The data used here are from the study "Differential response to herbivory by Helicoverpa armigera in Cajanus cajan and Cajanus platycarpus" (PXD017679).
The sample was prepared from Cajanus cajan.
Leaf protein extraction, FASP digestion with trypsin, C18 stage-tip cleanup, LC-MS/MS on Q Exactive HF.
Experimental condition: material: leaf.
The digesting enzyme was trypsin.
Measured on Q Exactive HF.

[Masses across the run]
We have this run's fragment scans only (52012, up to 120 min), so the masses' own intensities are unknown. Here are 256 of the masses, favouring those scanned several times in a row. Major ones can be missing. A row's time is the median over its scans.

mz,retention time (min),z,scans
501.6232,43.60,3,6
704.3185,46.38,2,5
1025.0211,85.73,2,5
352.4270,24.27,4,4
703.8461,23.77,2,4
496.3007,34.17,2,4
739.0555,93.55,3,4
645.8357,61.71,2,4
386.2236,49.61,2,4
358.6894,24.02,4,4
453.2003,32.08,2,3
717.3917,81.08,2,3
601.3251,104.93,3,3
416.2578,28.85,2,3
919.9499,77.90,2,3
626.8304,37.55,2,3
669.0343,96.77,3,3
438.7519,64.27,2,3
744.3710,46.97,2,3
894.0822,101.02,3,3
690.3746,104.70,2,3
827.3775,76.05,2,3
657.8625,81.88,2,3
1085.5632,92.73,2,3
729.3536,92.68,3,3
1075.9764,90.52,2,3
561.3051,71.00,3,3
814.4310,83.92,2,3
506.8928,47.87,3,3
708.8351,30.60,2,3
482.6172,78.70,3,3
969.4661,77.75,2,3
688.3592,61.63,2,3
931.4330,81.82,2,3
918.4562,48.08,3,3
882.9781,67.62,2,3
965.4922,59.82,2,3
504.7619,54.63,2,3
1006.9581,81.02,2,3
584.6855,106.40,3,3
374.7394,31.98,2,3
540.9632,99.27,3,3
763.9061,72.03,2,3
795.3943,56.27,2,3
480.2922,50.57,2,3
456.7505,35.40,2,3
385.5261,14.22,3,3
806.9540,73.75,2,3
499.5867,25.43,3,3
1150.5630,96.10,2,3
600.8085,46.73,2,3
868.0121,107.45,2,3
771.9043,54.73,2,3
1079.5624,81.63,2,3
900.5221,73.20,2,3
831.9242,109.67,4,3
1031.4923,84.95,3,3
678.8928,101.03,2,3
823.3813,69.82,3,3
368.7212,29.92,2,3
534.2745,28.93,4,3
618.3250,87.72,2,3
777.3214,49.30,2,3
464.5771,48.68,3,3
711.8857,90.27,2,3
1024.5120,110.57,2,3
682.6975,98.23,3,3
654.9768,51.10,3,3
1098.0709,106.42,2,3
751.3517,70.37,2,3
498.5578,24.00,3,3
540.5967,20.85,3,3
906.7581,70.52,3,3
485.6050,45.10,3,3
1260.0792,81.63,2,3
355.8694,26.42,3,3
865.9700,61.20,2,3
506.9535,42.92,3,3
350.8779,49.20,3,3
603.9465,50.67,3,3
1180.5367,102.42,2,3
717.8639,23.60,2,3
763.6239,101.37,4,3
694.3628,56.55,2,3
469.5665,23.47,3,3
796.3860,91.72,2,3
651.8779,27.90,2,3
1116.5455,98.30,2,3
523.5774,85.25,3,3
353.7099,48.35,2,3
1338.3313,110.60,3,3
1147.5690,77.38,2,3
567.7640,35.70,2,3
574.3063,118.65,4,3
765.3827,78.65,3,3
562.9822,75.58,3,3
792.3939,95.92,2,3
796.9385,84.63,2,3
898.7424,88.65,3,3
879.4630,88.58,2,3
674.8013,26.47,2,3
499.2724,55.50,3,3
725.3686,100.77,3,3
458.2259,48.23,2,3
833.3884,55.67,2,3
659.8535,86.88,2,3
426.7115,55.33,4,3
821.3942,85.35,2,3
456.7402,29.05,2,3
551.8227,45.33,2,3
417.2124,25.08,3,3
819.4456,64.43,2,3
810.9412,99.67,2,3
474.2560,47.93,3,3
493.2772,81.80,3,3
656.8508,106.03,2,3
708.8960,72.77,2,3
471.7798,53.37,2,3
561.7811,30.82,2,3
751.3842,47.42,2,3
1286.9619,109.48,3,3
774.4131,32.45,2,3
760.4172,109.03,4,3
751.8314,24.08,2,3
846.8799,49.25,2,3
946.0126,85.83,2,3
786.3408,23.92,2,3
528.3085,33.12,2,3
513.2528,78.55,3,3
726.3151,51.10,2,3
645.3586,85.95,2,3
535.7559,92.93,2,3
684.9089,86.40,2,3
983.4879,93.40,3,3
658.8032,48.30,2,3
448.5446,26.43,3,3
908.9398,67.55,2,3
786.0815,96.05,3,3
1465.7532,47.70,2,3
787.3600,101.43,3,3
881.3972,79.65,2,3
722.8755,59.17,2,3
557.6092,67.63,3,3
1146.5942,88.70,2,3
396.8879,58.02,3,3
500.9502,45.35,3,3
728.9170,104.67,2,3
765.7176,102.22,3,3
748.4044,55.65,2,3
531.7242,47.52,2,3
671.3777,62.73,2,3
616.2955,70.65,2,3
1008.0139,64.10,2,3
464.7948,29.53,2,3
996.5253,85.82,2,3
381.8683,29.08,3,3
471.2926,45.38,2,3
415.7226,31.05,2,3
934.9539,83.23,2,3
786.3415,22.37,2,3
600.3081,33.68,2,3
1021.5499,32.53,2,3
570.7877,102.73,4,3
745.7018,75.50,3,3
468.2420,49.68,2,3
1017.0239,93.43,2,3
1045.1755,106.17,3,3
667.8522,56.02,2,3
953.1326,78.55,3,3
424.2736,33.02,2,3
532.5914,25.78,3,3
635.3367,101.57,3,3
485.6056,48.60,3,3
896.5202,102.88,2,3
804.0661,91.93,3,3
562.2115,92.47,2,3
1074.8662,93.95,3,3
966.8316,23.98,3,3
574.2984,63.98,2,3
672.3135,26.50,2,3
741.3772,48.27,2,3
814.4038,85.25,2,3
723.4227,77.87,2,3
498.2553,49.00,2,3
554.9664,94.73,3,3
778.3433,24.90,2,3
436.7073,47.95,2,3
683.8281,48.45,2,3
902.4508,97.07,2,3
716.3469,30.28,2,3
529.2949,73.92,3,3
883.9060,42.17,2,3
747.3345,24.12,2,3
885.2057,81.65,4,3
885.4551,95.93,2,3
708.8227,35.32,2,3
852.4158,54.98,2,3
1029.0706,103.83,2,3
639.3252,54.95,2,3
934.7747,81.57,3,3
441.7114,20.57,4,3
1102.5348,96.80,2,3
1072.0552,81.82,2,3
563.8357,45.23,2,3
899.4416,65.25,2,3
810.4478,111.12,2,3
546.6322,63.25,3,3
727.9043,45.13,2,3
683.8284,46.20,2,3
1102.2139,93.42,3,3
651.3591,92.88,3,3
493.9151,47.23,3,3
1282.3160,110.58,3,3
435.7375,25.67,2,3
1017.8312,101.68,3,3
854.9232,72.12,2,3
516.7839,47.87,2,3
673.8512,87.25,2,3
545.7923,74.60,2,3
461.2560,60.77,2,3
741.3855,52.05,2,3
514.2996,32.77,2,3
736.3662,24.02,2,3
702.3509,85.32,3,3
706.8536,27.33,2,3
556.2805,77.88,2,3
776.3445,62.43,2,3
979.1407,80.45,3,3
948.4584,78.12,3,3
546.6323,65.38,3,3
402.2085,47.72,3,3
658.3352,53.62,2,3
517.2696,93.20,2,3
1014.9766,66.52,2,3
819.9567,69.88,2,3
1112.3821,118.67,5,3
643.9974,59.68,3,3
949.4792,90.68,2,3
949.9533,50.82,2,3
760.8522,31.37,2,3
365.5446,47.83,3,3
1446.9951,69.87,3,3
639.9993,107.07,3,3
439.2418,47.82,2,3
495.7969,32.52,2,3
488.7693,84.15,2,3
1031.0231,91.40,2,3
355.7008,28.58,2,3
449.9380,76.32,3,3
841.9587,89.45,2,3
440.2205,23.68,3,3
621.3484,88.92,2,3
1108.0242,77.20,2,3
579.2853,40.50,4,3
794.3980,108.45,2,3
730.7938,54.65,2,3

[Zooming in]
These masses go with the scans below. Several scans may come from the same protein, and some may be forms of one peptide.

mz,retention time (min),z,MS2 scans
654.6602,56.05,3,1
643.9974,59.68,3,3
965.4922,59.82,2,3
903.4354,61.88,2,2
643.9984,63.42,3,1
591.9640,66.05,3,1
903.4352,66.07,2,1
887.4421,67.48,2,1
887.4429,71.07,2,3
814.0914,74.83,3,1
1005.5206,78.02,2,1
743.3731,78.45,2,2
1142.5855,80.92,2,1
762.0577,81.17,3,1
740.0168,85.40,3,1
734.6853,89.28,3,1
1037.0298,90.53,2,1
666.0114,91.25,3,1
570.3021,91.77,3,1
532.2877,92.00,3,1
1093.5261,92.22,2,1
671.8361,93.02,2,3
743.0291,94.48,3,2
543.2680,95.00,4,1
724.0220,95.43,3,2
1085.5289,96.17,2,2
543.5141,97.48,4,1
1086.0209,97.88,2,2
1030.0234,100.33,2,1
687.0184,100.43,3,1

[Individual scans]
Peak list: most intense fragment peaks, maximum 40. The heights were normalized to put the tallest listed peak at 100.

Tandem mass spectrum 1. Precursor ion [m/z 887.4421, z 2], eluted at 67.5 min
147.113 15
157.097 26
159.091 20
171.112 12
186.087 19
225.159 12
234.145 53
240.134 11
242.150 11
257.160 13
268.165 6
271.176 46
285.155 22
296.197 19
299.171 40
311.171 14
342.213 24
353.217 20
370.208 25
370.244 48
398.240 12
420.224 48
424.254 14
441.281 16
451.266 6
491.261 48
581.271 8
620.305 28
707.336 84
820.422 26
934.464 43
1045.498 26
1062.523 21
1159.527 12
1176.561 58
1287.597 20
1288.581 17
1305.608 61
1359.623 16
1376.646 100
Best match: VGAGLAENQNLSEAWSK - 0.99
Source protein: Photosystem II CP47 reaction center protein (psbB, A0A1D8DAV3)
Ion assignments: 147.113 y1, 157.097 b2, 159.091 W immonium, 171.112 int. GL, 186.087 int. GAG, 234.145 y2, 242.150 int. AGL, 257.160 a4, 285.155 b4, 299.171 int. GAGL, 370.244 a5, 398.240 b5, 420.224 y3, 451.266 b6-H2O, 491.261 y4, 620.305 y5, 707.336 y6, 820.422 y7, 934.464 y8, 1045.498 y9-NH3, 1062.523 y9, 1159.527 y10-NH3, 1176.561 y10, 1287.597 y11-H2O, 1288.581 y11-NH3, 1305.608 y11, 1359.623 y12-NH3, 1376.646 y12

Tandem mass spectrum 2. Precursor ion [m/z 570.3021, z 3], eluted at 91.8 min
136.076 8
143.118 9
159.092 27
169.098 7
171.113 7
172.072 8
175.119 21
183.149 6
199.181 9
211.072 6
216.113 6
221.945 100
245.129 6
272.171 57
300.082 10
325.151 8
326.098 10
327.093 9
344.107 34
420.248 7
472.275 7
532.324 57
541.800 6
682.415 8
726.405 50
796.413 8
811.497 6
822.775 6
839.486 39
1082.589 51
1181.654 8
Best match: NGDGIAVGWLGHPIFR - 0.90
Source protein: Photosystem II CP47 reaction center protein (psbB, A0A1D8DAV3)
Ion assignments: 143.118 int. GI-CO, 159.092 W immonium, 171.113 int. GI, 172.072 b2, 175.119 y1, 327.093 b4-NH3, 420.248 y7²⁺, 532.324 y4, 541.800 y9²⁺, 726.405 y6, 839.486 y7, 1082.589 y9, 1181.654 y10

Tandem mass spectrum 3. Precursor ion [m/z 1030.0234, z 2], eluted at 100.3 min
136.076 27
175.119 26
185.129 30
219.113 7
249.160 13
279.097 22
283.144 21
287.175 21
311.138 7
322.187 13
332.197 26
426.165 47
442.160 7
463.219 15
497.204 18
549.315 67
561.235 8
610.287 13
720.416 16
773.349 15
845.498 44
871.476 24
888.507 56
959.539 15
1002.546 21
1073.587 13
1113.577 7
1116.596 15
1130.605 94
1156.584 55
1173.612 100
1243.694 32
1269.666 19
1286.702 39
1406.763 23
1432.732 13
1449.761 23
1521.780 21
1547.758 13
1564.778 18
Best match: LAFYDYIGNNPAK(carb)GGLFR - 0.90
Source protein: Photosystem II CP47 reaction center protein (psbB, A0A1D8DAV3)
Ion assignments: 136.076 Y immonium, 175.119 y1, 185.129 b2, 219.113 int. AF, 279.097 int. YD, 283.144 int. FY-CO, 311.138 int. FY, 322.187 y2, 332.197 b3, 426.165 int. FYD, 442.160 int. YDY, 497.204 int. AFYD, 549.315 y5, 610.287 b5, 720.416 y6, 773.349 b6, 871.476 y8-NH3, 888.507 y8, 1002.546 y9, 1116.596 y10, 1156.584 y11-NH3, 1173.612 y11, 1269.666 y12-NH3, 1286.702 y12, 1432.732 y13-NH3, 1449.761 y13, 1547.758 y14-NH3, 1564.778 y14

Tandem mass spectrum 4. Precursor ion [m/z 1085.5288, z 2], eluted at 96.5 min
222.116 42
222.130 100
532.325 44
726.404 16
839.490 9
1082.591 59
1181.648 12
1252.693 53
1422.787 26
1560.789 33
Compared with scan 2, this peptide measures about 461.16 Da heavier. Shared peaks include scan 2's y4, y6, y7, y9 and y10.
Best match: AGSMDNGDGIAVGWLGHPIFR - 0.90
Source protein: Photosystem II CP47 reaction center protein (psbB, A0A1D8DAV3)
Ion assignments: 532.325 y4, 726.404 y6, 839.490 y7, 1082.591 y9, 1181.648 y10, 1252.693 y11, 1422.787 y13

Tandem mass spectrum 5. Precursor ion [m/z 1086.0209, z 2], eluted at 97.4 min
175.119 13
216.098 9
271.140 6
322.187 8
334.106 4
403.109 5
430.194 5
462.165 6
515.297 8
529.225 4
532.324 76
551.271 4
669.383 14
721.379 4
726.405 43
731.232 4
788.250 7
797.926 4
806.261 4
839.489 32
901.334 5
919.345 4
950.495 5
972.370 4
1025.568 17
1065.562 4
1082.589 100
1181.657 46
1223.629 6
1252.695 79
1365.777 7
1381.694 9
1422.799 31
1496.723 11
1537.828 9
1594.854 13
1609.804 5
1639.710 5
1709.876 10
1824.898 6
Compared with scan 4, this peptide measures about 0.98 Da heavier. Shared peaks include scan 4's y4, y6, y7, y9, y10, y11 and y13.
Best match: AGSMDN(deam)GDGIAVGWLGHPIFR - 0.99
Source protein: Photosystem II CP47 reaction center protein (psbB, A0A1D8DAV3)
Ion assignments: 175.119 y1, 216.098 b3, 322.187 y2, 334.106 int. SMD, 403.109 int. DN(deam)GD, 462.165 b5, 515.297 y4-NH3, 532.324 y4, 669.383 y5, 726.405 y6, 731.232 b8-H2O, 788.250 b9-H2O, 797.926 y15²⁺, 806.261 b9, 839.489 y7, 901.334 b10-H2O, 919.345 b10, 972.370 b11-H2O, 1025.568 y8, 1065.562 y9-NH3, 1082.589 y9, 1181.657 y10, 1252.695 y11, 1365.777 y12, 1422.799 y13, 1537.828 y14, 1594.854 y15, 1639.710 b17, 1709.876 y16, 1824.898 y17

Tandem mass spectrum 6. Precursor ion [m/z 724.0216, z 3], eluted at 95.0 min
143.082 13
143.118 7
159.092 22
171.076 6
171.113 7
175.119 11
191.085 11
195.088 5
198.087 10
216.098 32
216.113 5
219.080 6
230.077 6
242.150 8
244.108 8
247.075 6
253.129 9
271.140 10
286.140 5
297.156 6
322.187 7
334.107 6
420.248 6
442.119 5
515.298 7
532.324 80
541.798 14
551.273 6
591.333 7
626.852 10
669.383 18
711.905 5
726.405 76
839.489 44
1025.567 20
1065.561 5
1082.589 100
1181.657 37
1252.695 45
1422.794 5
The same neutral mass as scan 4, in a different charge state, but 2 min earlier. Recurring here: scan 4's y4, y6, y7, y9, y10, y11 and y13.
Best match: AGSMDNGDGIAVGWLGHPIFR - 0.99
Source protein: Photosystem II CP47 reaction center protein (psbB, A0A1D8DAV3)
Ion assignments: 143.118 int. GI-CO, 159.092 W immonium, 171.113 int. GI, 175.119 y1, 191.085 int. SM-CO, 195.088 int. GH, 198.087 b3-H2O, 216.098 b3, 216.113 int. GW-CO, 219.080 int. SM, 230.077 int. DN, 242.150 int. GIA, 244.108 int. GW, 247.075 int. MD, 286.140 int. DGI, 322.187 y2, 334.107 int. SMD, 420.248 y7²⁺, 515.298 y4-NH3, 532.324 y4, 541.798 y9²⁺, 591.333 y10²⁺, 626.852 y11²⁺, 669.383 y5, 711.905 y13²⁺, 726.405 y6, 839.489 y7, 1025.567 y8, 1065.561 y9-NH3, 1082.589 y9, 1181.657 y10, 1252.695 y11, 1422.794 y13

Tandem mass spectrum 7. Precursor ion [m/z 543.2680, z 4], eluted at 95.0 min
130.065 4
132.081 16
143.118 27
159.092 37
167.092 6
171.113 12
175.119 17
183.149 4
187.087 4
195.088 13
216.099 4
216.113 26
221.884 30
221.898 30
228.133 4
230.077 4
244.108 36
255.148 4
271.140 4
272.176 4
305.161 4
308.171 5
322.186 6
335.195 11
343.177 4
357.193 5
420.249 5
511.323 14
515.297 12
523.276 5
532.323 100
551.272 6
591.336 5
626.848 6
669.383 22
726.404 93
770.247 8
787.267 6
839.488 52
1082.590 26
The same neutral mass as scan 6, in a different charge state and at about the same time. Recurring here: scan 6's y4, y5, y6, y7, y7²⁺, y9, y10²⁺ and y11²⁺.
Best match: AGSMDNGDGIAVGWLGHPIFR - 0.99
Source protein: Photosystem II CP47 reaction center protein (psbB, A0A1D8DAV3)
Ion assignments: 143.118 int. GI-CO, 159.092 W immonium, 167.092 int. GH-CO, 171.113 int. GI, 175.119 y1, 195.088 int. GH, 216.099 b3, 216.113 int. GW-CO, 228.133 int. AVG, 230.077 int. DN, 244.108 int. GW, 305.161 y2-NH3, 308.171 int. LGH, 322.186 y2, 335.195 y5²⁺, 343.177 int. VGW, 357.193 int. GWL, 420.249 y7²⁺, 515.297 y4-NH3, 532.323 y4, 591.336 y10²⁺, 626.848 y11²⁺, 669.383 y5, 726.404 y6, 787.267 b9-H2O, 839.488 y7, 1082.590 y9

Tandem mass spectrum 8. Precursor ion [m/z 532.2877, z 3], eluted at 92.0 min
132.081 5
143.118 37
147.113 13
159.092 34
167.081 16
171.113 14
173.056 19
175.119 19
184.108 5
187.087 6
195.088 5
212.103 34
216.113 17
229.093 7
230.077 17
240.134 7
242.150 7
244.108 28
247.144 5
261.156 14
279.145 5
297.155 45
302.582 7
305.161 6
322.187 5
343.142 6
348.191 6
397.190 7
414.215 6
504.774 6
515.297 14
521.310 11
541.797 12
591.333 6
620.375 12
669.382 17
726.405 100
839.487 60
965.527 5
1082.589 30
Against scan 2, this peptide measures about 114.04 Da lighter. The peaks in common include scan 2's y1, y6, y7, y9 and y9²⁺.
Best match: GDGIAVGWLGHPIFR - 0.99
Source protein: Photosystem II CP47 reaction center protein (psbB, A0A1D8DAV3)
Ion assignments: 143.118 int. GI-CO, 159.092 W immonium, 171.113 int. GI, 173.056 b2, 175.119 y1, 195.088 int. GH, 216.113 int. GW-CO, 230.077 b3, 242.150 int. GIA, 244.108 int. GW, 305.161 y2-NH3, 322.187 y2, 414.215 int. AVGW, 504.774 y8-NH3²⁺, 515.297 y4-NH3, 541.797 y9²⁺, 591.333 y10²⁺, 669.382 y5, 726.405 y6, 839.487 y7, 1082.589 y9

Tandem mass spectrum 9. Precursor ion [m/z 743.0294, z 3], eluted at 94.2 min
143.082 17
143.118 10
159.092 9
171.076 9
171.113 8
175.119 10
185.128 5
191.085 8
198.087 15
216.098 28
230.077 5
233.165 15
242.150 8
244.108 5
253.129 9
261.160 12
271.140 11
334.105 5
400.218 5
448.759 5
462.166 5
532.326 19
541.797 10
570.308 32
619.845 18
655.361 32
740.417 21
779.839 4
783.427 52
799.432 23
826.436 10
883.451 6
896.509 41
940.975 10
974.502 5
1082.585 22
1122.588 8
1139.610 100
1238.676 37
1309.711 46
Against scan 4, the neutral mass is about 57.02 Da heavier. The peaks in common include scan 4's y4. Shifted by that mass: scan 4's y6 to 783.427, y7 to 896.509, y9 to 1139.610, y10 to 1238.676, y11 to 1309.711.
Best match: AGSMDNGDGIAVGWLGH(cam)PIFR - 0.75
Source protein: Photosystem II CP47 reaction center protein (psbB, A0A1D8DAV3), if the peptide is right
Ion assignments: 143.118 int. GI-CO, 159.092 W immonium, 171.113 int. GI, 175.119 y1, 185.128 int. IA, 198.087 b3-H2O, 216.098 b3, 230.077 int. DN, 233.165 int. IF-CO, 242.150 int. GIA, 244.108 int. GW, 261.160 int. IF, 334.105 int. SMD, 448.759 y7²⁺, 462.166 b5, 532.326 y4, 541.797 y8²⁺, 570.308 y9²⁺, 619.845 y10²⁺, 655.361 y11²⁺, 740.417 y13²⁺, 783.427 y6, 826.436 y15²⁺, 883.451 y16²⁺, 896.509 y7, 940.975 y17²⁺, 1082.585 y8, 1122.588 y9-NH3, 1139.610 y9, 1238.676 y10, 1309.711 y11

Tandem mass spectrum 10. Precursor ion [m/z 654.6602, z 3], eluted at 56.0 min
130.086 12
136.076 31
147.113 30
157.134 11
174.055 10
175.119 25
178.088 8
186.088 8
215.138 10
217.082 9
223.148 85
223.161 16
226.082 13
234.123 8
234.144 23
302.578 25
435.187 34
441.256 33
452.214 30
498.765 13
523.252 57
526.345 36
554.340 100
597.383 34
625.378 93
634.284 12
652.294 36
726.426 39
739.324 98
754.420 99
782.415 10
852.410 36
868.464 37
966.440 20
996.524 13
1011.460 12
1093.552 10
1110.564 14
Best match: RVGAGLAENQNLSEAW(diox)SK - 0.90
Source protein: Photosystem II CP47 reaction center protein (psbB, A0A1D8DAV3)
Ion assignments: 130.086 y1-NH3, 147.113 y1, 186.088 int. GAG, 217.082 int. SE, 234.144 y2, 435.187 y3-NH3, 441.256 b5, 452.214 y3, 498.765 b10²⁺, 523.252 y4, 526.345 a6, 554.340 b6, 597.383 a7, 625.378 b7, 634.284 y5-H2O, 652.294 y5, 726.426 a8, 739.324 y6, 754.420 b8, 852.410 y7, 868.464 b9, 996.524 b10, 1110.564 b11

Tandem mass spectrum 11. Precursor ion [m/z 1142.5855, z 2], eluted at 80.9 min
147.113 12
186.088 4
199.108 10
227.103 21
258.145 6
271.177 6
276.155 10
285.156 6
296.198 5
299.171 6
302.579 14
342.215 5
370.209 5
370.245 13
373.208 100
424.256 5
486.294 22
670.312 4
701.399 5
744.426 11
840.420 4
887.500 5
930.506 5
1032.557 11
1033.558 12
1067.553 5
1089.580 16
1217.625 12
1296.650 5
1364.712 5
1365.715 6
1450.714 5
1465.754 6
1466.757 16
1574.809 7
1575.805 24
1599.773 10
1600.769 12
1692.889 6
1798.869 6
Best match: VGAGLAENQNLSEAWSK(carb)IPEK - 0.40
Source protein: Photosystem II CP47 reaction center protein (psbB, A0A1D8DAV3), if the peptide is right
Ion assignments: 147.113 y1, 186.088 int. GAG, 199.108 int. PE-CO, 227.103 int. PE, 258.145 y2-H2O, 276.155 y2, 285.156 b4, 299.171 int. GAGL, 373.208 y3, 486.294 y4, 744.426 y6, 840.420 b9, 930.506 y7, 1067.553 b11, 1217.625 y10, 1798.869 b17

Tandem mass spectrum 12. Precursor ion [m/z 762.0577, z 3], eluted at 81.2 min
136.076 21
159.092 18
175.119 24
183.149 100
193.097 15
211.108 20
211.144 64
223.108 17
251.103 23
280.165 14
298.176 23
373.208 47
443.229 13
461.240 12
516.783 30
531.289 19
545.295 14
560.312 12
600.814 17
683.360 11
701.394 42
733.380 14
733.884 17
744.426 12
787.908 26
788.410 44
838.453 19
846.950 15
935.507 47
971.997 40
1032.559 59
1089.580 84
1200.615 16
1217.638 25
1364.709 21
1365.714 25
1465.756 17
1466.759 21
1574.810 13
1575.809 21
Best match: VGAGLAENQNLSEAWSKIPEK(carb) - 0.20 / VGAGLAENQNLSEAWSK(carb)IPEK - 0.10
Source protein: Photosystem II CP47 reaction center protein (psbB, A0A1D8DAV3), if the peptide is right
Ion assignments (best match): 159.092 W immonium, 744.426 y6, 1217.638 y10

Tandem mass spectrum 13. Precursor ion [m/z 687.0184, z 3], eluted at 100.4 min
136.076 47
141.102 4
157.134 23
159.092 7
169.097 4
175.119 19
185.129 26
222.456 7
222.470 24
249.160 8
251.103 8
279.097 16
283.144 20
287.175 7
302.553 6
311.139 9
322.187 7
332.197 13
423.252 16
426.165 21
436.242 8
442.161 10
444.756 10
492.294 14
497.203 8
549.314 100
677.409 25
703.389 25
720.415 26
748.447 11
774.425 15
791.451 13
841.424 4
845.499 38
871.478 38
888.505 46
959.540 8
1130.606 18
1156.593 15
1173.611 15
The same neutral mass as scan 3, in a different charge state and at about the same time. Shared peaks include scan 3's b2, b3, y1, y2, y5, y6, y8 and y11.
Best match: LAFYDYIGNNPAK(carb)GGLFR - 0.90
Source protein: Photosystem II CP47 reaction center protein (psbB, A0A1D8DAV3)
Ion assignments: 136.076 Y immonium, 141.102 int. PA-CO, 157.134 a2, 169.097 int. PA, 175.119 y1, 185.129 b2, 251.103 int. YD-CO, 279.097 int. YD, 283.144 int. FY-CO, 311.139 int. FY, 322.187 y2, 332.197 b3, 426.165 int. FYD, 436.242 y8-NH3²⁺, 442.161 int. YDY, 444.756 y8²⁺, 492.294 y4, 497.203 int. AFYD, 549.314 y5, 703.389 y6-NH3, 720.415 y6, 774.425 y7-NH3, 791.451 y7, 871.478 y8-NH3, 888.505 y8, 1156.593 y11-NH3, 1173.611 y11

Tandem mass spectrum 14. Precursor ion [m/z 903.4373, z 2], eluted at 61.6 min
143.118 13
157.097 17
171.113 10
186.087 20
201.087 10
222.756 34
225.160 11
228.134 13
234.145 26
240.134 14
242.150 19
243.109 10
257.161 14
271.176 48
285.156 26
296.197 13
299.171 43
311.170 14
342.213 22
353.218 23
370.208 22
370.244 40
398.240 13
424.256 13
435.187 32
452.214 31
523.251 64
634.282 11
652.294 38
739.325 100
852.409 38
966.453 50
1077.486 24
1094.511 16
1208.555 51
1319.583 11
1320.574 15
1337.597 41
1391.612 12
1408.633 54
Against scan 1, the neutral mass is about 31.99 Da heavier. Recurring here: that scan's b2, b4, b5 and y2. Shifted by that mass: that scan's y3 to 452.214, y4 to 523.251, y5 to 652.294, y6 to 739.325, y7 to 852.409.
Best match: VGAGLAENQNLSEAW(diox)SK - 0.90
Source protein: Photosystem II CP47 reaction center protein (psbB, A0A1D8DAV3)
Ion assignments: 143.118 int. GL-CO, 157.097 b2, 171.113 int. GL, 186.087 int. GAG, 201.087 int. AE, 228.134 b3, 234.145 y2, 242.150 int. AGL, 243.109 int. NQ, 257.161 a4, 285.156 b4, 299.171 int. GAGL, 370.244 a5, 398.240 b5, 435.187 y3-NH3, 452.214 y3, 523.251 y4, 634.282 y5-H2O, 652.294 y5, 739.325 y6, 852.409 y7, 966.453 y8, 1077.486 y9-NH3, 1094.511 y9, 1208.555 y10, 1319.583 y11-H2O, 1320.574 y11-NH3, 1337.597 y11, 1391.612 y12-NH3, 1408.633 y12

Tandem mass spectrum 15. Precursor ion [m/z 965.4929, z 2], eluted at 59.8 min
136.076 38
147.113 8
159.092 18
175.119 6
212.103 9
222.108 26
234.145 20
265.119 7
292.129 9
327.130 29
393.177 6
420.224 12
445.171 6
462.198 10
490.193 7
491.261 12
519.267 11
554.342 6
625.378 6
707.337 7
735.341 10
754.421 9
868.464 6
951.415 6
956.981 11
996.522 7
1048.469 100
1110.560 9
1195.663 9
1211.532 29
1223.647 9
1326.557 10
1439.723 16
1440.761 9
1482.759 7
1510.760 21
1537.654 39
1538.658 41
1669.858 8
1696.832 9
Relative to scan 10, this peptide measures about 31.99 Da lighter. Shared peaks include scan 10's b6, b7, b8, b9, b10, b11, y1 and y2. Shifted by that mass: scan 10's y3 to 420.224, y4 to 491.261, y6 to 707.337.
Best match: RVGAGLAENQNLSEAWSK - 0.99
Source protein: Photosystem II CP47 reaction center protein (psbB, A0A1D8DAV3)
Ion assignments: 147.113 y1, 159.092 W immonium, 234.145 y2, 420.224 y3, 491.261 y4, 554.342 b6, 625.378 b7, 707.337 y6, 754.421 b8, 868.464 b9, 956.981 precursor-NH3²⁺, 996.522 b10, 1110.560 b11, 1223.647 b12, 1439.723 b14, 1482.759 a15, 1510.760 b15, 1696.832 b16

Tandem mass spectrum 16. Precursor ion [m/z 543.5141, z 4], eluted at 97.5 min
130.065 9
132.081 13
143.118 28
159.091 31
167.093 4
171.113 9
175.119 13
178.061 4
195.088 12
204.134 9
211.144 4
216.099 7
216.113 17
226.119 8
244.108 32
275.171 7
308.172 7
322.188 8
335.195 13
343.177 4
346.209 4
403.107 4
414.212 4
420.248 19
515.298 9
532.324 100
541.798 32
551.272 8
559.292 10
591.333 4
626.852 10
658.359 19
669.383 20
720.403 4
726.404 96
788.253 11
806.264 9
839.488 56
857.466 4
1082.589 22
Same neutral mass as scan 5, at another charge and at about the same time. Shared peaks include scan 5's b9, y1, y2, y4, y5, y6, y7 and y9.
Best match: AGSMDN(deam)GDGIAVGWLGHPIFR - 0.90
Source protein: Photosystem II CP47 reaction center protein (psbB, A0A1D8DAV3)
Ion assignments: 143.118 int. GI-CO, 159.091 W immonium, 167.093 int. GH-CO, 171.113 int. GI, 175.119 y1, 195.088 int. GH, 211.144 int. PI, 216.099 b3, 216.113 int. GW-CO, 244.108 int. GW, 308.172 int. LGH, 322.188 y2, 335.195 y5²⁺, 343.177 int. VGW, 403.107 int. DN(deam)GD, 414.212 int. AVGW, 420.248 y7²⁺, 515.298 y4-NH3, 532.324 y4, 541.798 y9²⁺, 591.333 y10²⁺, 626.852 y11²⁺, 669.383 y5, 726.404 y6, 788.253 b9-H2O, 806.264 b9, 839.488 y7, 1082.589 y9

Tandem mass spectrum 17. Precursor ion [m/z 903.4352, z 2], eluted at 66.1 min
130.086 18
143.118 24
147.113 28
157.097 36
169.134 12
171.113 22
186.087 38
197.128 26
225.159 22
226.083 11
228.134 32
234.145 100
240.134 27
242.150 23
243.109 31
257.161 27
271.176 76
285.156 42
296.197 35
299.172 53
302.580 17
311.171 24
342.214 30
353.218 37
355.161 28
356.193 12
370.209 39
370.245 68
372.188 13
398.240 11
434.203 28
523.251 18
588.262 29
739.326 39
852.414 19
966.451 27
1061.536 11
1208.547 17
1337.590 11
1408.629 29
The same precursor as scan 14, but 4 min later. Recurring here: that scan's y2, y4, y6, y7, y8, y10, y11 and y12.
Best match: VGAGLAENQNLSEAW(diox)SK - 0.90
Source protein: Photosystem II CP47 reaction center protein (psbB, A0A1D8DAV3)
Ion assignments: 130.086 y1-NH3, 147.113 y1, 157.097 b2, 186.087 int. GAG, 228.134 b3, 234.145 y2, 242.150 int. AGL, 257.161 a4, 285.156 b4, 299.172 int. GAGL, 356.193 int. QNL, 370.245 a5, 398.240 b5, 434.203 y3-H2O, 523.251 y4, 739.326 y6, 852.414 y7, 966.451 y8, 1208.547 y10, 1337.590 y11, 1408.629 y12

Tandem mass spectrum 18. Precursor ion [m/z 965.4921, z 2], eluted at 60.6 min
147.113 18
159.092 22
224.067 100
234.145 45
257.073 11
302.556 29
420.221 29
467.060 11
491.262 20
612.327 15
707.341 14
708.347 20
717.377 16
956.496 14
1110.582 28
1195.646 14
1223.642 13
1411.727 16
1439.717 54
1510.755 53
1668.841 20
The same precursor as scan 15. Recurring here: scan 15's b12, b14, b15, y1, y2, y3, y4 and y6.
Best match: RVGAGLAENQNLSEAWSK - 0.90
Source protein: Photosystem II CP47 reaction center protein (psbB, A0A1D8DAV3)
Ion assignments: 147.113 y1, 159.092 W immonium, 234.145 y2, 420.221 y3, 491.262 y4, 612.327 b12²⁺, 707.341 y6, 956.496 precursor-H2O²⁺, 1110.582 b11, 1195.646 a12, 1223.642 b12, 1411.727 a14, 1439.717 b14, 1510.755 b15

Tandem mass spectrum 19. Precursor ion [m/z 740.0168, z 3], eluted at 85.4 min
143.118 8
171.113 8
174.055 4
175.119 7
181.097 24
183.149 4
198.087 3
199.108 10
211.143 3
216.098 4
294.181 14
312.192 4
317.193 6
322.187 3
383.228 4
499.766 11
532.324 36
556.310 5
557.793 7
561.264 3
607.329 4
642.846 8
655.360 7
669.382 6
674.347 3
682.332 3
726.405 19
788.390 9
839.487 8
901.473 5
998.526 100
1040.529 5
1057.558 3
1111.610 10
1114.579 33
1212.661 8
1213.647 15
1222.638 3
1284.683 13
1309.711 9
Relative to scan 4, the neutral mass is about 47.99 Da heavier. Recurring here: that scan's y4, y6 and y7.
Best match: AGSM(ox)DNGDGIAVGW(diox)LGHPIFR - 0.90
Source protein: Photosystem II CP47 reaction center protein (psbB, A0A1D8DAV3)
Ion assignments: 175.119 y1, 198.087 b3-H2O, 216.098 b3, 322.187 y2, 532.324 y4, 557.793 y9²⁺, 607.329 y10²⁺, 642.846 y11²⁺, 669.382 y5, 726.405 y6, 839.487 y7, 1040.529 y8-NH3, 1057.558 y8, 1114.579 y9, 1213.647 y10, 1284.683 y11

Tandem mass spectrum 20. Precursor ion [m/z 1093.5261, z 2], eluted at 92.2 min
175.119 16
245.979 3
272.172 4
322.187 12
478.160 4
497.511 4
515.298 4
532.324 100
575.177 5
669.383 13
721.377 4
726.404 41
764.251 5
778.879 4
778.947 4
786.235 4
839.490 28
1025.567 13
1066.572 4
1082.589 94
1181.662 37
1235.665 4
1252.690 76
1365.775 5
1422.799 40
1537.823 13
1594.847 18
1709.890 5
Relative to scan 4, this peptide measures about 15.99 Da heavier. Shared peaks include that scan's y4, y6, y7, y9, y10, y11 and y13.
Best match: AGSM(ox)DNGDGIAVGWLGHPIFR - 0.99
Source protein: Photosystem II CP47 reaction center protein (psbB, A0A1D8DAV3)
Ion assignments: 175.119 y1, 322.187 y2, 478.160 b5, 515.298 y4-NH3, 532.324 y4, 575.177 b6-NH3, 669.383 y5, 726.404 y6, 764.251 b8, 839.490 y7, 1025.567 y8, 1082.589 y9, 1181.662 y10, 1235.665 y11-NH3, 1252.690 y11, 1365.775 y12, 1422.799 y13, 1537.823 y14, 1594.847 y15

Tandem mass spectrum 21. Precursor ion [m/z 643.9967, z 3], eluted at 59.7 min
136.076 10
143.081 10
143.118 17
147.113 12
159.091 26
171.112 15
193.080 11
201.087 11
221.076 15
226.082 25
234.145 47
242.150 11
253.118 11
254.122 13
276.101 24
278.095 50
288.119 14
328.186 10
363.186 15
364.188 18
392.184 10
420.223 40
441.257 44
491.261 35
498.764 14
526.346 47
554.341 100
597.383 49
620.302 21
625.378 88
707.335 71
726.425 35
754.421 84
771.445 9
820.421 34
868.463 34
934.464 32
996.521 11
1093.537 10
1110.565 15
Same neutral mass as scan 18, in a different charge state. Shared peaks include that scan's b11, y1, y2, y3, y4 and y6.
Best match: RVGAGLAENQNLSEAWSK - 0.99
Source protein: Photosystem II CP47 reaction center protein (psbB, A0A1D8DAV3)
Ion assignments: 143.118 int. GL-CO, 147.113 y1, 159.091 W immonium, 171.112 int. GL, 201.087 int. AE, 234.145 y2, 242.150 int. AGL, 288.119 int. SEA, 420.223 y3, 441.257 b5, 491.261 y4, 498.764 b10²⁺, 526.346 a6, 554.341 b6, 597.383 a7, 620.302 y5, 625.378 b7, 707.335 y6, 726.425 a8, 754.421 b8, 820.421 y7, 868.463 b9, 934.464 y8, 996.521 b10, 1093.537 b11-NH3, 1110.565 b11

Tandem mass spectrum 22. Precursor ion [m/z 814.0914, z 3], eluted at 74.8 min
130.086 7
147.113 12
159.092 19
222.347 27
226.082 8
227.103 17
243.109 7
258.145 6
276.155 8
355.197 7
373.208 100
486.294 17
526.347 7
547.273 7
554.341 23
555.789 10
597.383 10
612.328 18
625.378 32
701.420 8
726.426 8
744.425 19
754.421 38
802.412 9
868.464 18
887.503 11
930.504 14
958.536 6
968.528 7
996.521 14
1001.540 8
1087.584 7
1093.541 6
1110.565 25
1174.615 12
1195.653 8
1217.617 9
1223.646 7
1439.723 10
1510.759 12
Relative to scan 15, this peptide measures about 510.28 Da heavier. The peaks in common include that scan's b8, b9, b10, b11, b12, b14, b15 and y1. Shifted by that mass: that scan's y2 to 744.425 (y6 here), y3 to 930.504 (y7 here), y4 to 1001.540 (y8 here), y6 to 1217.617 (y10 here).
Best match: RVGAGLAENQNLSEAWSK(carb)IPEK - 0.90
Source protein: Photosystem II CP47 reaction center protein (psbB, A0A1D8DAV3)
Ion assignments: 130.086 y1-NH3, 147.113 y1, 159.092 W immonium, 227.103 int. PE, 243.109 int. NQ, 258.145 y2-H2O, 276.155 y2, 355.197 y3-H2O, 373.208 y3, 486.294 y4, 526.347 a6, 547.273 b11-NH3²⁺, 554.341 b6, 555.789 b11²⁺, 597.383 a7, 612.328 b12²⁺, 625.378 b7, 726.426 a8, 744.425 y6, 754.421 b8, 868.464 b9, 930.504 y7, 968.528 a10, 996.521 b10, 1001.540 y8, 1093.541 b11-NH3, 1110.565 b11, 1195.653 a12, 1217.617 y10, 1223.646 b12, 1439.723 b14, 1510.759 b15

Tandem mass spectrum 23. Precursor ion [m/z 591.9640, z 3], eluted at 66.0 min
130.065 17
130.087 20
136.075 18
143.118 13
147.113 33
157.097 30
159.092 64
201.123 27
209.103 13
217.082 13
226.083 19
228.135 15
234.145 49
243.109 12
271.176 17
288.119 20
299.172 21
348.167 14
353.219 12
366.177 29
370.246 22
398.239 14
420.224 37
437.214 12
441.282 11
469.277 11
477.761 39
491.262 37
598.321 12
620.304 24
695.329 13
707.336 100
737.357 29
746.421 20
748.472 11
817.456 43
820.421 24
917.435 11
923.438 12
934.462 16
The same neutral mass as scan 1, at another charge. The peaks in common include scan 1's y1, y2, y3, y4, y5, y6, y7 and y8.
Best match: VGAGLAENQNLSEAWSK - 0.99
Source protein: Photosystem II CP47 reaction center protein (psbB, A0A1D8DAV3)
Ion assignments: 130.087 y1-NH3, 147.113 y1, 157.097 b2, 159.092 W immonium, 201.123 int. LS, 217.082 int. SE, 228.135 b3, 234.145 y2, 243.109 int. NQ, 288.119 int. SEA, 299.172 int. GAGL, 370.246 a5, 398.239 b5, 420.224 y3, 441.282 a6, 469.277 b6, 491.262 y4, 598.321 b7, 620.304 y5, 707.336 y6, 820.421 y7, 917.435 y8-NH3, 934.462 y8

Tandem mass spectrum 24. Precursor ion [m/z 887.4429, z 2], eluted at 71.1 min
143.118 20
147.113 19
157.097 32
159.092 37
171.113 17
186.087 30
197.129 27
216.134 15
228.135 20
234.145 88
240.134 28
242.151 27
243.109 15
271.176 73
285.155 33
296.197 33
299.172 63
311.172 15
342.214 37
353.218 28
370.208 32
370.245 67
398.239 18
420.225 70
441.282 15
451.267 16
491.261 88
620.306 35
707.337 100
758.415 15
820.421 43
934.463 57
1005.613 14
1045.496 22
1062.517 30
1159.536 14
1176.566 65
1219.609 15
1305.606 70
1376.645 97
Same neutral mass as scan 23, in a different charge state, but 5 min later. Recurring here: scan 23's y1, y2, y3, y4, y5, y6, y7 and y8.
Best match: VGAGLAENQNLSEAWSK - 0.99
Source protein: Photosystem II CP47 reaction center protein (psbB, A0A1D8DAV3)
Ion assignments: 143.118 int. GL-CO, 147.113 y1, 157.097 b2, 159.092 W immonium, 171.113 int. GL, 186.087 int. GAG, 216.134 y2-H2O, 228.135 b3, 234.145 y2, 242.151 int. AGL, 243.109 int. NQ, 285.155 b4, 299.172 int. GAGL, 370.245 a5, 398.239 b5, 420.225 y3, 451.267 b6-H2O, 491.261 y4, 620.306 y5, 707.337 y6, 820.421 y7, 934.463 y8, 1045.496 y9-NH3, 1062.517 y9, 1159.536 y10-NH3, 1176.566 y10, 1305.606 y11, 1376.645 y12

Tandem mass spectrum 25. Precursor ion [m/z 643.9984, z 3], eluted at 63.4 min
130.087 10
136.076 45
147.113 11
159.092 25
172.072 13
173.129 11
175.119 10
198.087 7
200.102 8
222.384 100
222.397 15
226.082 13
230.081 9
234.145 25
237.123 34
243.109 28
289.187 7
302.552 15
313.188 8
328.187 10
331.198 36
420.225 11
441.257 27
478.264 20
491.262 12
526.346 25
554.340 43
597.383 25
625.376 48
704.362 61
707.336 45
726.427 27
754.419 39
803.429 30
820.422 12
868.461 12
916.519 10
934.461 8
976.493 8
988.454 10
The same neutral mass as scan 15, in a different charge state, but 4 min later. Recurring here: that scan's b7, b8, b9, y1, y2, y3, y4 and y6.
Best match: RVGAGLAENQNLSEAWSK - 0.99
Source protein: Photosystem II CP47 reaction center protein (psbB, A0A1D8DAV3)
Ion assignments: 130.087 y1-NH3, 147.113 y1, 159.092 W immonium, 234.145 y2, 313.188 b7²⁺, 420.225 y3, 441.257 b5, 491.262 y4, 526.346 a6, 554.340 b6, 597.383 a7, 625.376 b7, 707.336 y6, 726.427 a8, 754.419 b8, 820.422 y7, 868.461 b9, 934.461 y8

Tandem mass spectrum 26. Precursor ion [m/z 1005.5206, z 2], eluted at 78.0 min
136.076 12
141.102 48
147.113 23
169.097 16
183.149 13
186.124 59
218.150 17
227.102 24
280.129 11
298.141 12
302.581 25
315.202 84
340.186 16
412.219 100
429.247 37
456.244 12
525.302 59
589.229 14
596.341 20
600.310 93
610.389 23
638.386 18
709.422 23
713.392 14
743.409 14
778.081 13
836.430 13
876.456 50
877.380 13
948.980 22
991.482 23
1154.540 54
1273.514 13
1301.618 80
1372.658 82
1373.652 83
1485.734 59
Best match: IPEK(cam)LAFYDYIGNNPAK - 0.75
Source protein: Photosystem II CP47 reaction center protein (psbB, A0A1D8DAV3), if the peptide is right
Ion assignments: 136.076 Y immonium, 141.102 int. PA-CO, 147.113 y1, 169.097 int. PA, 183.149 a2, 218.150 y2, 227.102 int. PE, 315.202 y3, 340.186 b3, 412.219 y4-NH3, 429.247 y4, 525.302 b4, 589.229 int. FYDY, 596.341 int. PEK(cam)LA, 600.310 y6, 610.389 a5, 638.386 b5, 709.422 b6, 713.392 y7, 743.409 int. PEK(cam)LAF, 876.456 y8, 948.980 y16²⁺, 991.482 y9, 1154.540 y10, 1301.618 y11, 1372.658 y12, 1373.652 y12 M+1, 1485.734 y13

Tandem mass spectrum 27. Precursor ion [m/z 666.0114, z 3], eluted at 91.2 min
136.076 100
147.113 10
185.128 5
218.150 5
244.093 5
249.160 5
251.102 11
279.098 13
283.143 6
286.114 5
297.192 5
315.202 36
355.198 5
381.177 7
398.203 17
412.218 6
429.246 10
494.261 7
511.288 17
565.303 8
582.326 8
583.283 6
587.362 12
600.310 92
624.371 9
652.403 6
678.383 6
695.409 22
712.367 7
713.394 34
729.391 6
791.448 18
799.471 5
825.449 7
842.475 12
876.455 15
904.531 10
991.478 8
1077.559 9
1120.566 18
Best match: (carb)-IPEKLAFYDYIGNNPAK - 0.50 / IPEK(carb)LAFYDYIGNNPAK - 0.40
Source protein: Photosystem II CP47 reaction center protein (psbB, A0A1D8DAV3)
Ion assignments (best match): 136.076 Y immonium, 147.113 y1, 185.128 int. LA, 218.150 y2, 251.102 int. YD-CO, 279.098 int. YD, 286.114 int. GNN, 297.192 y3-H2O, 315.202 y3, 355.198 a3, 412.218 y4-NH3, 429.246 y4, 494.261 b4-NH3, 511.288 b4, 583.283 y6-NH3, 600.310 y6, 624.371 b5, 678.383 b6-NH3, 695.409 b6, 713.394 y7, 825.449 b7-NH3, 842.475 b7, 876.455 y8, 991.478 y9, 1120.566 b9

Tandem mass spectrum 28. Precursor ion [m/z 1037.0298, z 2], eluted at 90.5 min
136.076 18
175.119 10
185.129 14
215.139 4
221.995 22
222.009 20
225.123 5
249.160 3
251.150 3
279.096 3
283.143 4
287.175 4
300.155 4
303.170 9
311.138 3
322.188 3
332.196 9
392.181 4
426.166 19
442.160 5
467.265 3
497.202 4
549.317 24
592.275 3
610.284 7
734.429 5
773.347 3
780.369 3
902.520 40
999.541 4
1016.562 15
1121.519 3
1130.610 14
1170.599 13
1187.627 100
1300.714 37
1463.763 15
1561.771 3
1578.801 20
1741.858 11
Compared with scan 13, this peptide measures about 14.01 Da heavier. The peaks in common include that scan's b2, b3, y1, y2 and y5. Moved by the same mass: that scan's y6 to 734.429, y8 to 902.520, y11 to 1187.627.
Best match: LAFYDYIGNNPAK(cam)GGLFR - 0.75
Source protein: Photosystem II CP47 reaction center protein (psbB, A0A1D8DAV3), if the peptide is right
Ion assignments: 136.076 Y immonium, 175.119 y1, 185.129 b2, 279.096 int. YD, 283.143 int. FY-CO, 311.138 int. FY, 322.188 y2, 332.196 b3, 392.181 int. DYI, 426.166 int. FYD, 442.160 int. YDY, 497.202 int. AFYD, 549.317 y5, 592.275 b5-H2O, 610.284 b5, 734.429 y6, 773.347 b6, 902.520 y8, 999.541 y9-NH3, 1016.562 y9, 1130.610 y10, 1170.599 y11-NH3, 1187.627 y11, 1300.714 y12, 1463.763 y13, 1561.771 y14-NH3, 1578.801 y14, 1741.858 y15

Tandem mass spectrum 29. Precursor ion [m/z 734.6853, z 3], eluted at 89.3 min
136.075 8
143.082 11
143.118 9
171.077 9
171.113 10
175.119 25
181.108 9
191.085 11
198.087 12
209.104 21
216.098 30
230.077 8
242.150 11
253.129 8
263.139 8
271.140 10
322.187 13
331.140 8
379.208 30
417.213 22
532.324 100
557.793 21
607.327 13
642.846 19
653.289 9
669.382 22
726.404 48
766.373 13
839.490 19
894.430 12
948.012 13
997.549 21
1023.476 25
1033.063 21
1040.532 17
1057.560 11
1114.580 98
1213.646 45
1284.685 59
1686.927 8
Compared with scan 19, the neutral mass is about 15.99 Da lighter. Recurring here: scan 19's y7, y8, y9, y9²⁺, y10, y10²⁺, y11 and y11²⁺.
Best match: AGSMDNGDGIAVGW(diox)LGHPIFR - 0.90
Source protein: Photosystem II CP47 reaction center protein (psbB, A0A1D8DAV3)
Ion assignments: 143.118 int. GI-CO, 171.113 int. GI, 175.119 y1, 198.087 b3-H2O, 216.098 b3, 230.077 int. DN, 242.150 int. GIA, 322.187 y2, 532.324 y4, 557.793 y9²⁺, 607.327 y10²⁺, 642.846 y11²⁺, 669.382 y5, 726.404 y6, 839.490 y7, 1040.532 y8-NH3, 1057.560 y8, 1114.580 y9, 1213.646 y10, 1284.685 y11

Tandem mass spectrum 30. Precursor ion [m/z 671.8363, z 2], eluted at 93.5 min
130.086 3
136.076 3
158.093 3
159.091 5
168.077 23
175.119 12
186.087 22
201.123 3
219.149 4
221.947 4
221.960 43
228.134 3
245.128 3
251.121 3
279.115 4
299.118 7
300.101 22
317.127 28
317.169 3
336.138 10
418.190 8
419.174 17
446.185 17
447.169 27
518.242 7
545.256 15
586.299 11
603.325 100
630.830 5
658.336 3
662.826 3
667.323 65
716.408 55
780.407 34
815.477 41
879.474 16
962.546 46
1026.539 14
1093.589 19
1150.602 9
Best match: QGMFVIPFM(ox)TR - 0.99
Source protein: Photosystem II CP47 reaction center protein (psbB, A0A1D8DAV3)
Ion assignments: 158.093 a2, 168.077 b2-H2O, 175.119 y1, 186.087 b2, 245.128 int. PF, 251.121 int. MF-CO, 279.115 int. MF, 299.118 b3-H2O, 300.101 b3-NH3, 317.127 b3, 336.138 int. GMF, 446.185 b4-H2O, 447.169 b4-NH3, 545.256 b5-H2O, 603.325 y5-CH4SO, 658.336 b6-H2O, 662.826 precursor-H2O²⁺, 667.323 y5, 716.408 y6-CH4SO, 780.407 y6, 815.477 y7-CH4SO, 879.474 y7, 962.546 y8-CH4SO, 1026.539 y8, 1093.589 y9-CH4SO, 1150.602 y10-CH4SO

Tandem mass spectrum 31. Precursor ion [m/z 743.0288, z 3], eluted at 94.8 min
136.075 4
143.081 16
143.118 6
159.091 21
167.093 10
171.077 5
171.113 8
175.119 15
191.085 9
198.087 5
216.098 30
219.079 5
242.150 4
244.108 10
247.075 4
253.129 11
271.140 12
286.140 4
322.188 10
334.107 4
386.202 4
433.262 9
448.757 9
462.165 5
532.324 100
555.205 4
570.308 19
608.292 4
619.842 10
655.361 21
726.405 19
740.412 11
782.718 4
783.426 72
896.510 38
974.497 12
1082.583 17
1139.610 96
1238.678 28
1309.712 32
Relative to scan 4, this peptide measures about 57.02 Da heavier. The peaks in common include scan 4's y4. Moved by the same mass: scan 4's y6 to 783.426, y7 to 896.510, y9 to 1139.610, y10 to 1238.678, y11 to 1309.712.
Best match: AGSMDNGDGIAVGWLGH(cam)PIFR - 0.90
Source protein: Photosystem II CP47 reaction center protein (psbB, A0A1D8DAV3)
Ion assignments: 143.118 int. GI-CO, 159.091 W immonium, 171.113 int. GI, 175.119 y1, 191.085 int. SM-CO, 198.087 b3-H2O, 216.098 b3, 219.079 int. SM, 242.150 int. GIA, 244.108 int. GW, 247.075 int. MD, 286.140 int. DGI, 322.188 y2, 334.107 int. SMD, 448.757 y7²⁺, 462.165 b5, 532.324 y4, 570.308 y9²⁺, 619.842 y10²⁺, 655.361 y11²⁺, 726.405 y5, 740.412 y13²⁺, 783.426 y6, 896.510 y7, 1082.583 y8, 1139.610 y9, 1238.678 y10, 1309.712 y11

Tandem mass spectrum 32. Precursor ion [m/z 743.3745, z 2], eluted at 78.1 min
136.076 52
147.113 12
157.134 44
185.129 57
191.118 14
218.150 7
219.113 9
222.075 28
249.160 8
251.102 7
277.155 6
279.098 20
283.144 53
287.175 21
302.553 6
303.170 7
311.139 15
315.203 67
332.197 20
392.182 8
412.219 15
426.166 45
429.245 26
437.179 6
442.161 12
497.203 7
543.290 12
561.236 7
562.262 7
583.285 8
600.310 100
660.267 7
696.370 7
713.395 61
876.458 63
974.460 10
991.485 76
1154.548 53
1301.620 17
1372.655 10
Relative to scan 3, the neutral mass is about 573.30 Da lighter. Shared peaks include that scan's b2 and b3. Shifted by that mass: that scan's y6 to 147.113 (y1 here), y8 to 315.203 (y3 here), y9 to 429.245 (y4 here), y10 to 543.290 (y5 here), y11 to 600.310 (y6 here).
Best match: LAFYDYIGNNPAK - 0.99
Source protein: Photosystem II CP47 reaction center protein (psbB, A0A1D8DAV3)
Ion assignments: 136.076 Y immonium, 147.113 y1, 157.134 a2, 185.129 b2, 191.118 int. AF-CO, 218.150 y2, 219.113 int. AF, 249.160 int. YI-CO, 251.102 int. YD-CO, 277.155 int. YI, 279.098 int. YD, 283.144 int. FY-CO, 311.139 int. FY, 315.203 y3, 332.197 b3, 392.182 int. DYI, 412.219 y4-NH3, 426.166 int. FYD, 429.245 y4, 442.161 int. YDY, 497.203 int. AFYD, 543.290 y5, 583.285 y6-NH3, 600.310 y6, 696.370 y7-NH3, 713.395 y7, 876.458 y8, 974.460 y9-NH3, 991.485 y9, 1154.548 y10, 1301.620 y11, 1372.655 y12

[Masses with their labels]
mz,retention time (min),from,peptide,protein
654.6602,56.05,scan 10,RVGAGLAENQNLSEAW(diox)SK,psbB
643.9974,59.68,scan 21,RVGAGLAENQNLSEAWSK,psbB
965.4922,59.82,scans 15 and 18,RVGAGLAENQNLSEAWSK,psbB
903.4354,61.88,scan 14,VGAGLAENQNLSEAW(diox)SK,psbB
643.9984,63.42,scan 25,RVGAGLAENQNLSEAWSK,psbB
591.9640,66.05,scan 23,VGAGLAENQNLSEAWSK,psbB
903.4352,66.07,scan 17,VGAGLAENQNLSEAW(diox)SK,psbB
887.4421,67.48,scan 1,VGAGLAENQNLSEAWSK,psbB
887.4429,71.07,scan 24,VGAGLAENQNLSEAWSK,psbB
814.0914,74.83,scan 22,RVGAGLAENQNLSEAWSK(carb)IPEK,psbB
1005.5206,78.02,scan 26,IPEK(cam)LAFYDYIGNNPAK (uncertain),"psbB, if the peptide is right"
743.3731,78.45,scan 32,LAFYDYIGNNPAK,psbB
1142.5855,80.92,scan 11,VGAGLAENQNLSEAWSK(carb)IPEK (only a guess),"psbB, if the peptide is right"
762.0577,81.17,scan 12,VGAGLAENQNLSEAWSKIPEK(carb) (only a guess),"psbB, if the peptide is right"
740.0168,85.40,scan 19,AGSM(ox)DNGDGIAVGW(diox)LGHPIFR,psbB
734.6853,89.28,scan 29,AGSMDNGDGIAVGW(diox)LGHPIFR,psbB
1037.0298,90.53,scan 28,LAFYDYIGNNPAK(cam)GGLFR (uncertain),"psbB, if the peptide is right"
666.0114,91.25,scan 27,(carb)-IPEKLAFYDYIGNNPAK (site uncertain),psbB
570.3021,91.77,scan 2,NGDGIAVGWLGHPIFR,psbB
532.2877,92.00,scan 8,GDGIAVGWLGHPIFR,psbB
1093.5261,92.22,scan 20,AGSM(ox)DNGDGIAVGWLGHPIFR,psbB
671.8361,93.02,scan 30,QGMFVIPFM(ox)TR,psbB
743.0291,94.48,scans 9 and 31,AGSMDNGDGIAVGWLGH(cam)PIFR,psbB
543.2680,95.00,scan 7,AGSMDNGDGIAVGWLGHPIFR,psbB
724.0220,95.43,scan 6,AGSMDNGDGIAVGWLGHPIFR,psbB
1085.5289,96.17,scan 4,AGSMDNGDGIAVGWLGHPIFR,psbB
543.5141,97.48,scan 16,AGSMDN(deam)GDGIAVGWLGHPIFR,psbB
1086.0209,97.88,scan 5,AGSMDN(deam)GDGIAVGWLGHPIFR,psbB
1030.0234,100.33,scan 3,LAFYDYIGNNPAK(carb)GGLFR,psbB
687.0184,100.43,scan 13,LAFYDYIGNNPAK(carb)GGLFR,psbB

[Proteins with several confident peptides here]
- Scans 1, 2, 3, 4, 5, 6, 7, 8, 10, 13, 14, 15, 16, 17, 18, 19, 20, 21, 22, 23, 24, 25, 27, 29, 30, 31 and 32: 10 peptides of Photosystem II CP47 reaction center protein (psbB, A0A1D8DAV3). These scans cover residues 63-73 and 292-352 of its 513 residues. Scans 9, 11, 12, 26 and 28 may belong here too.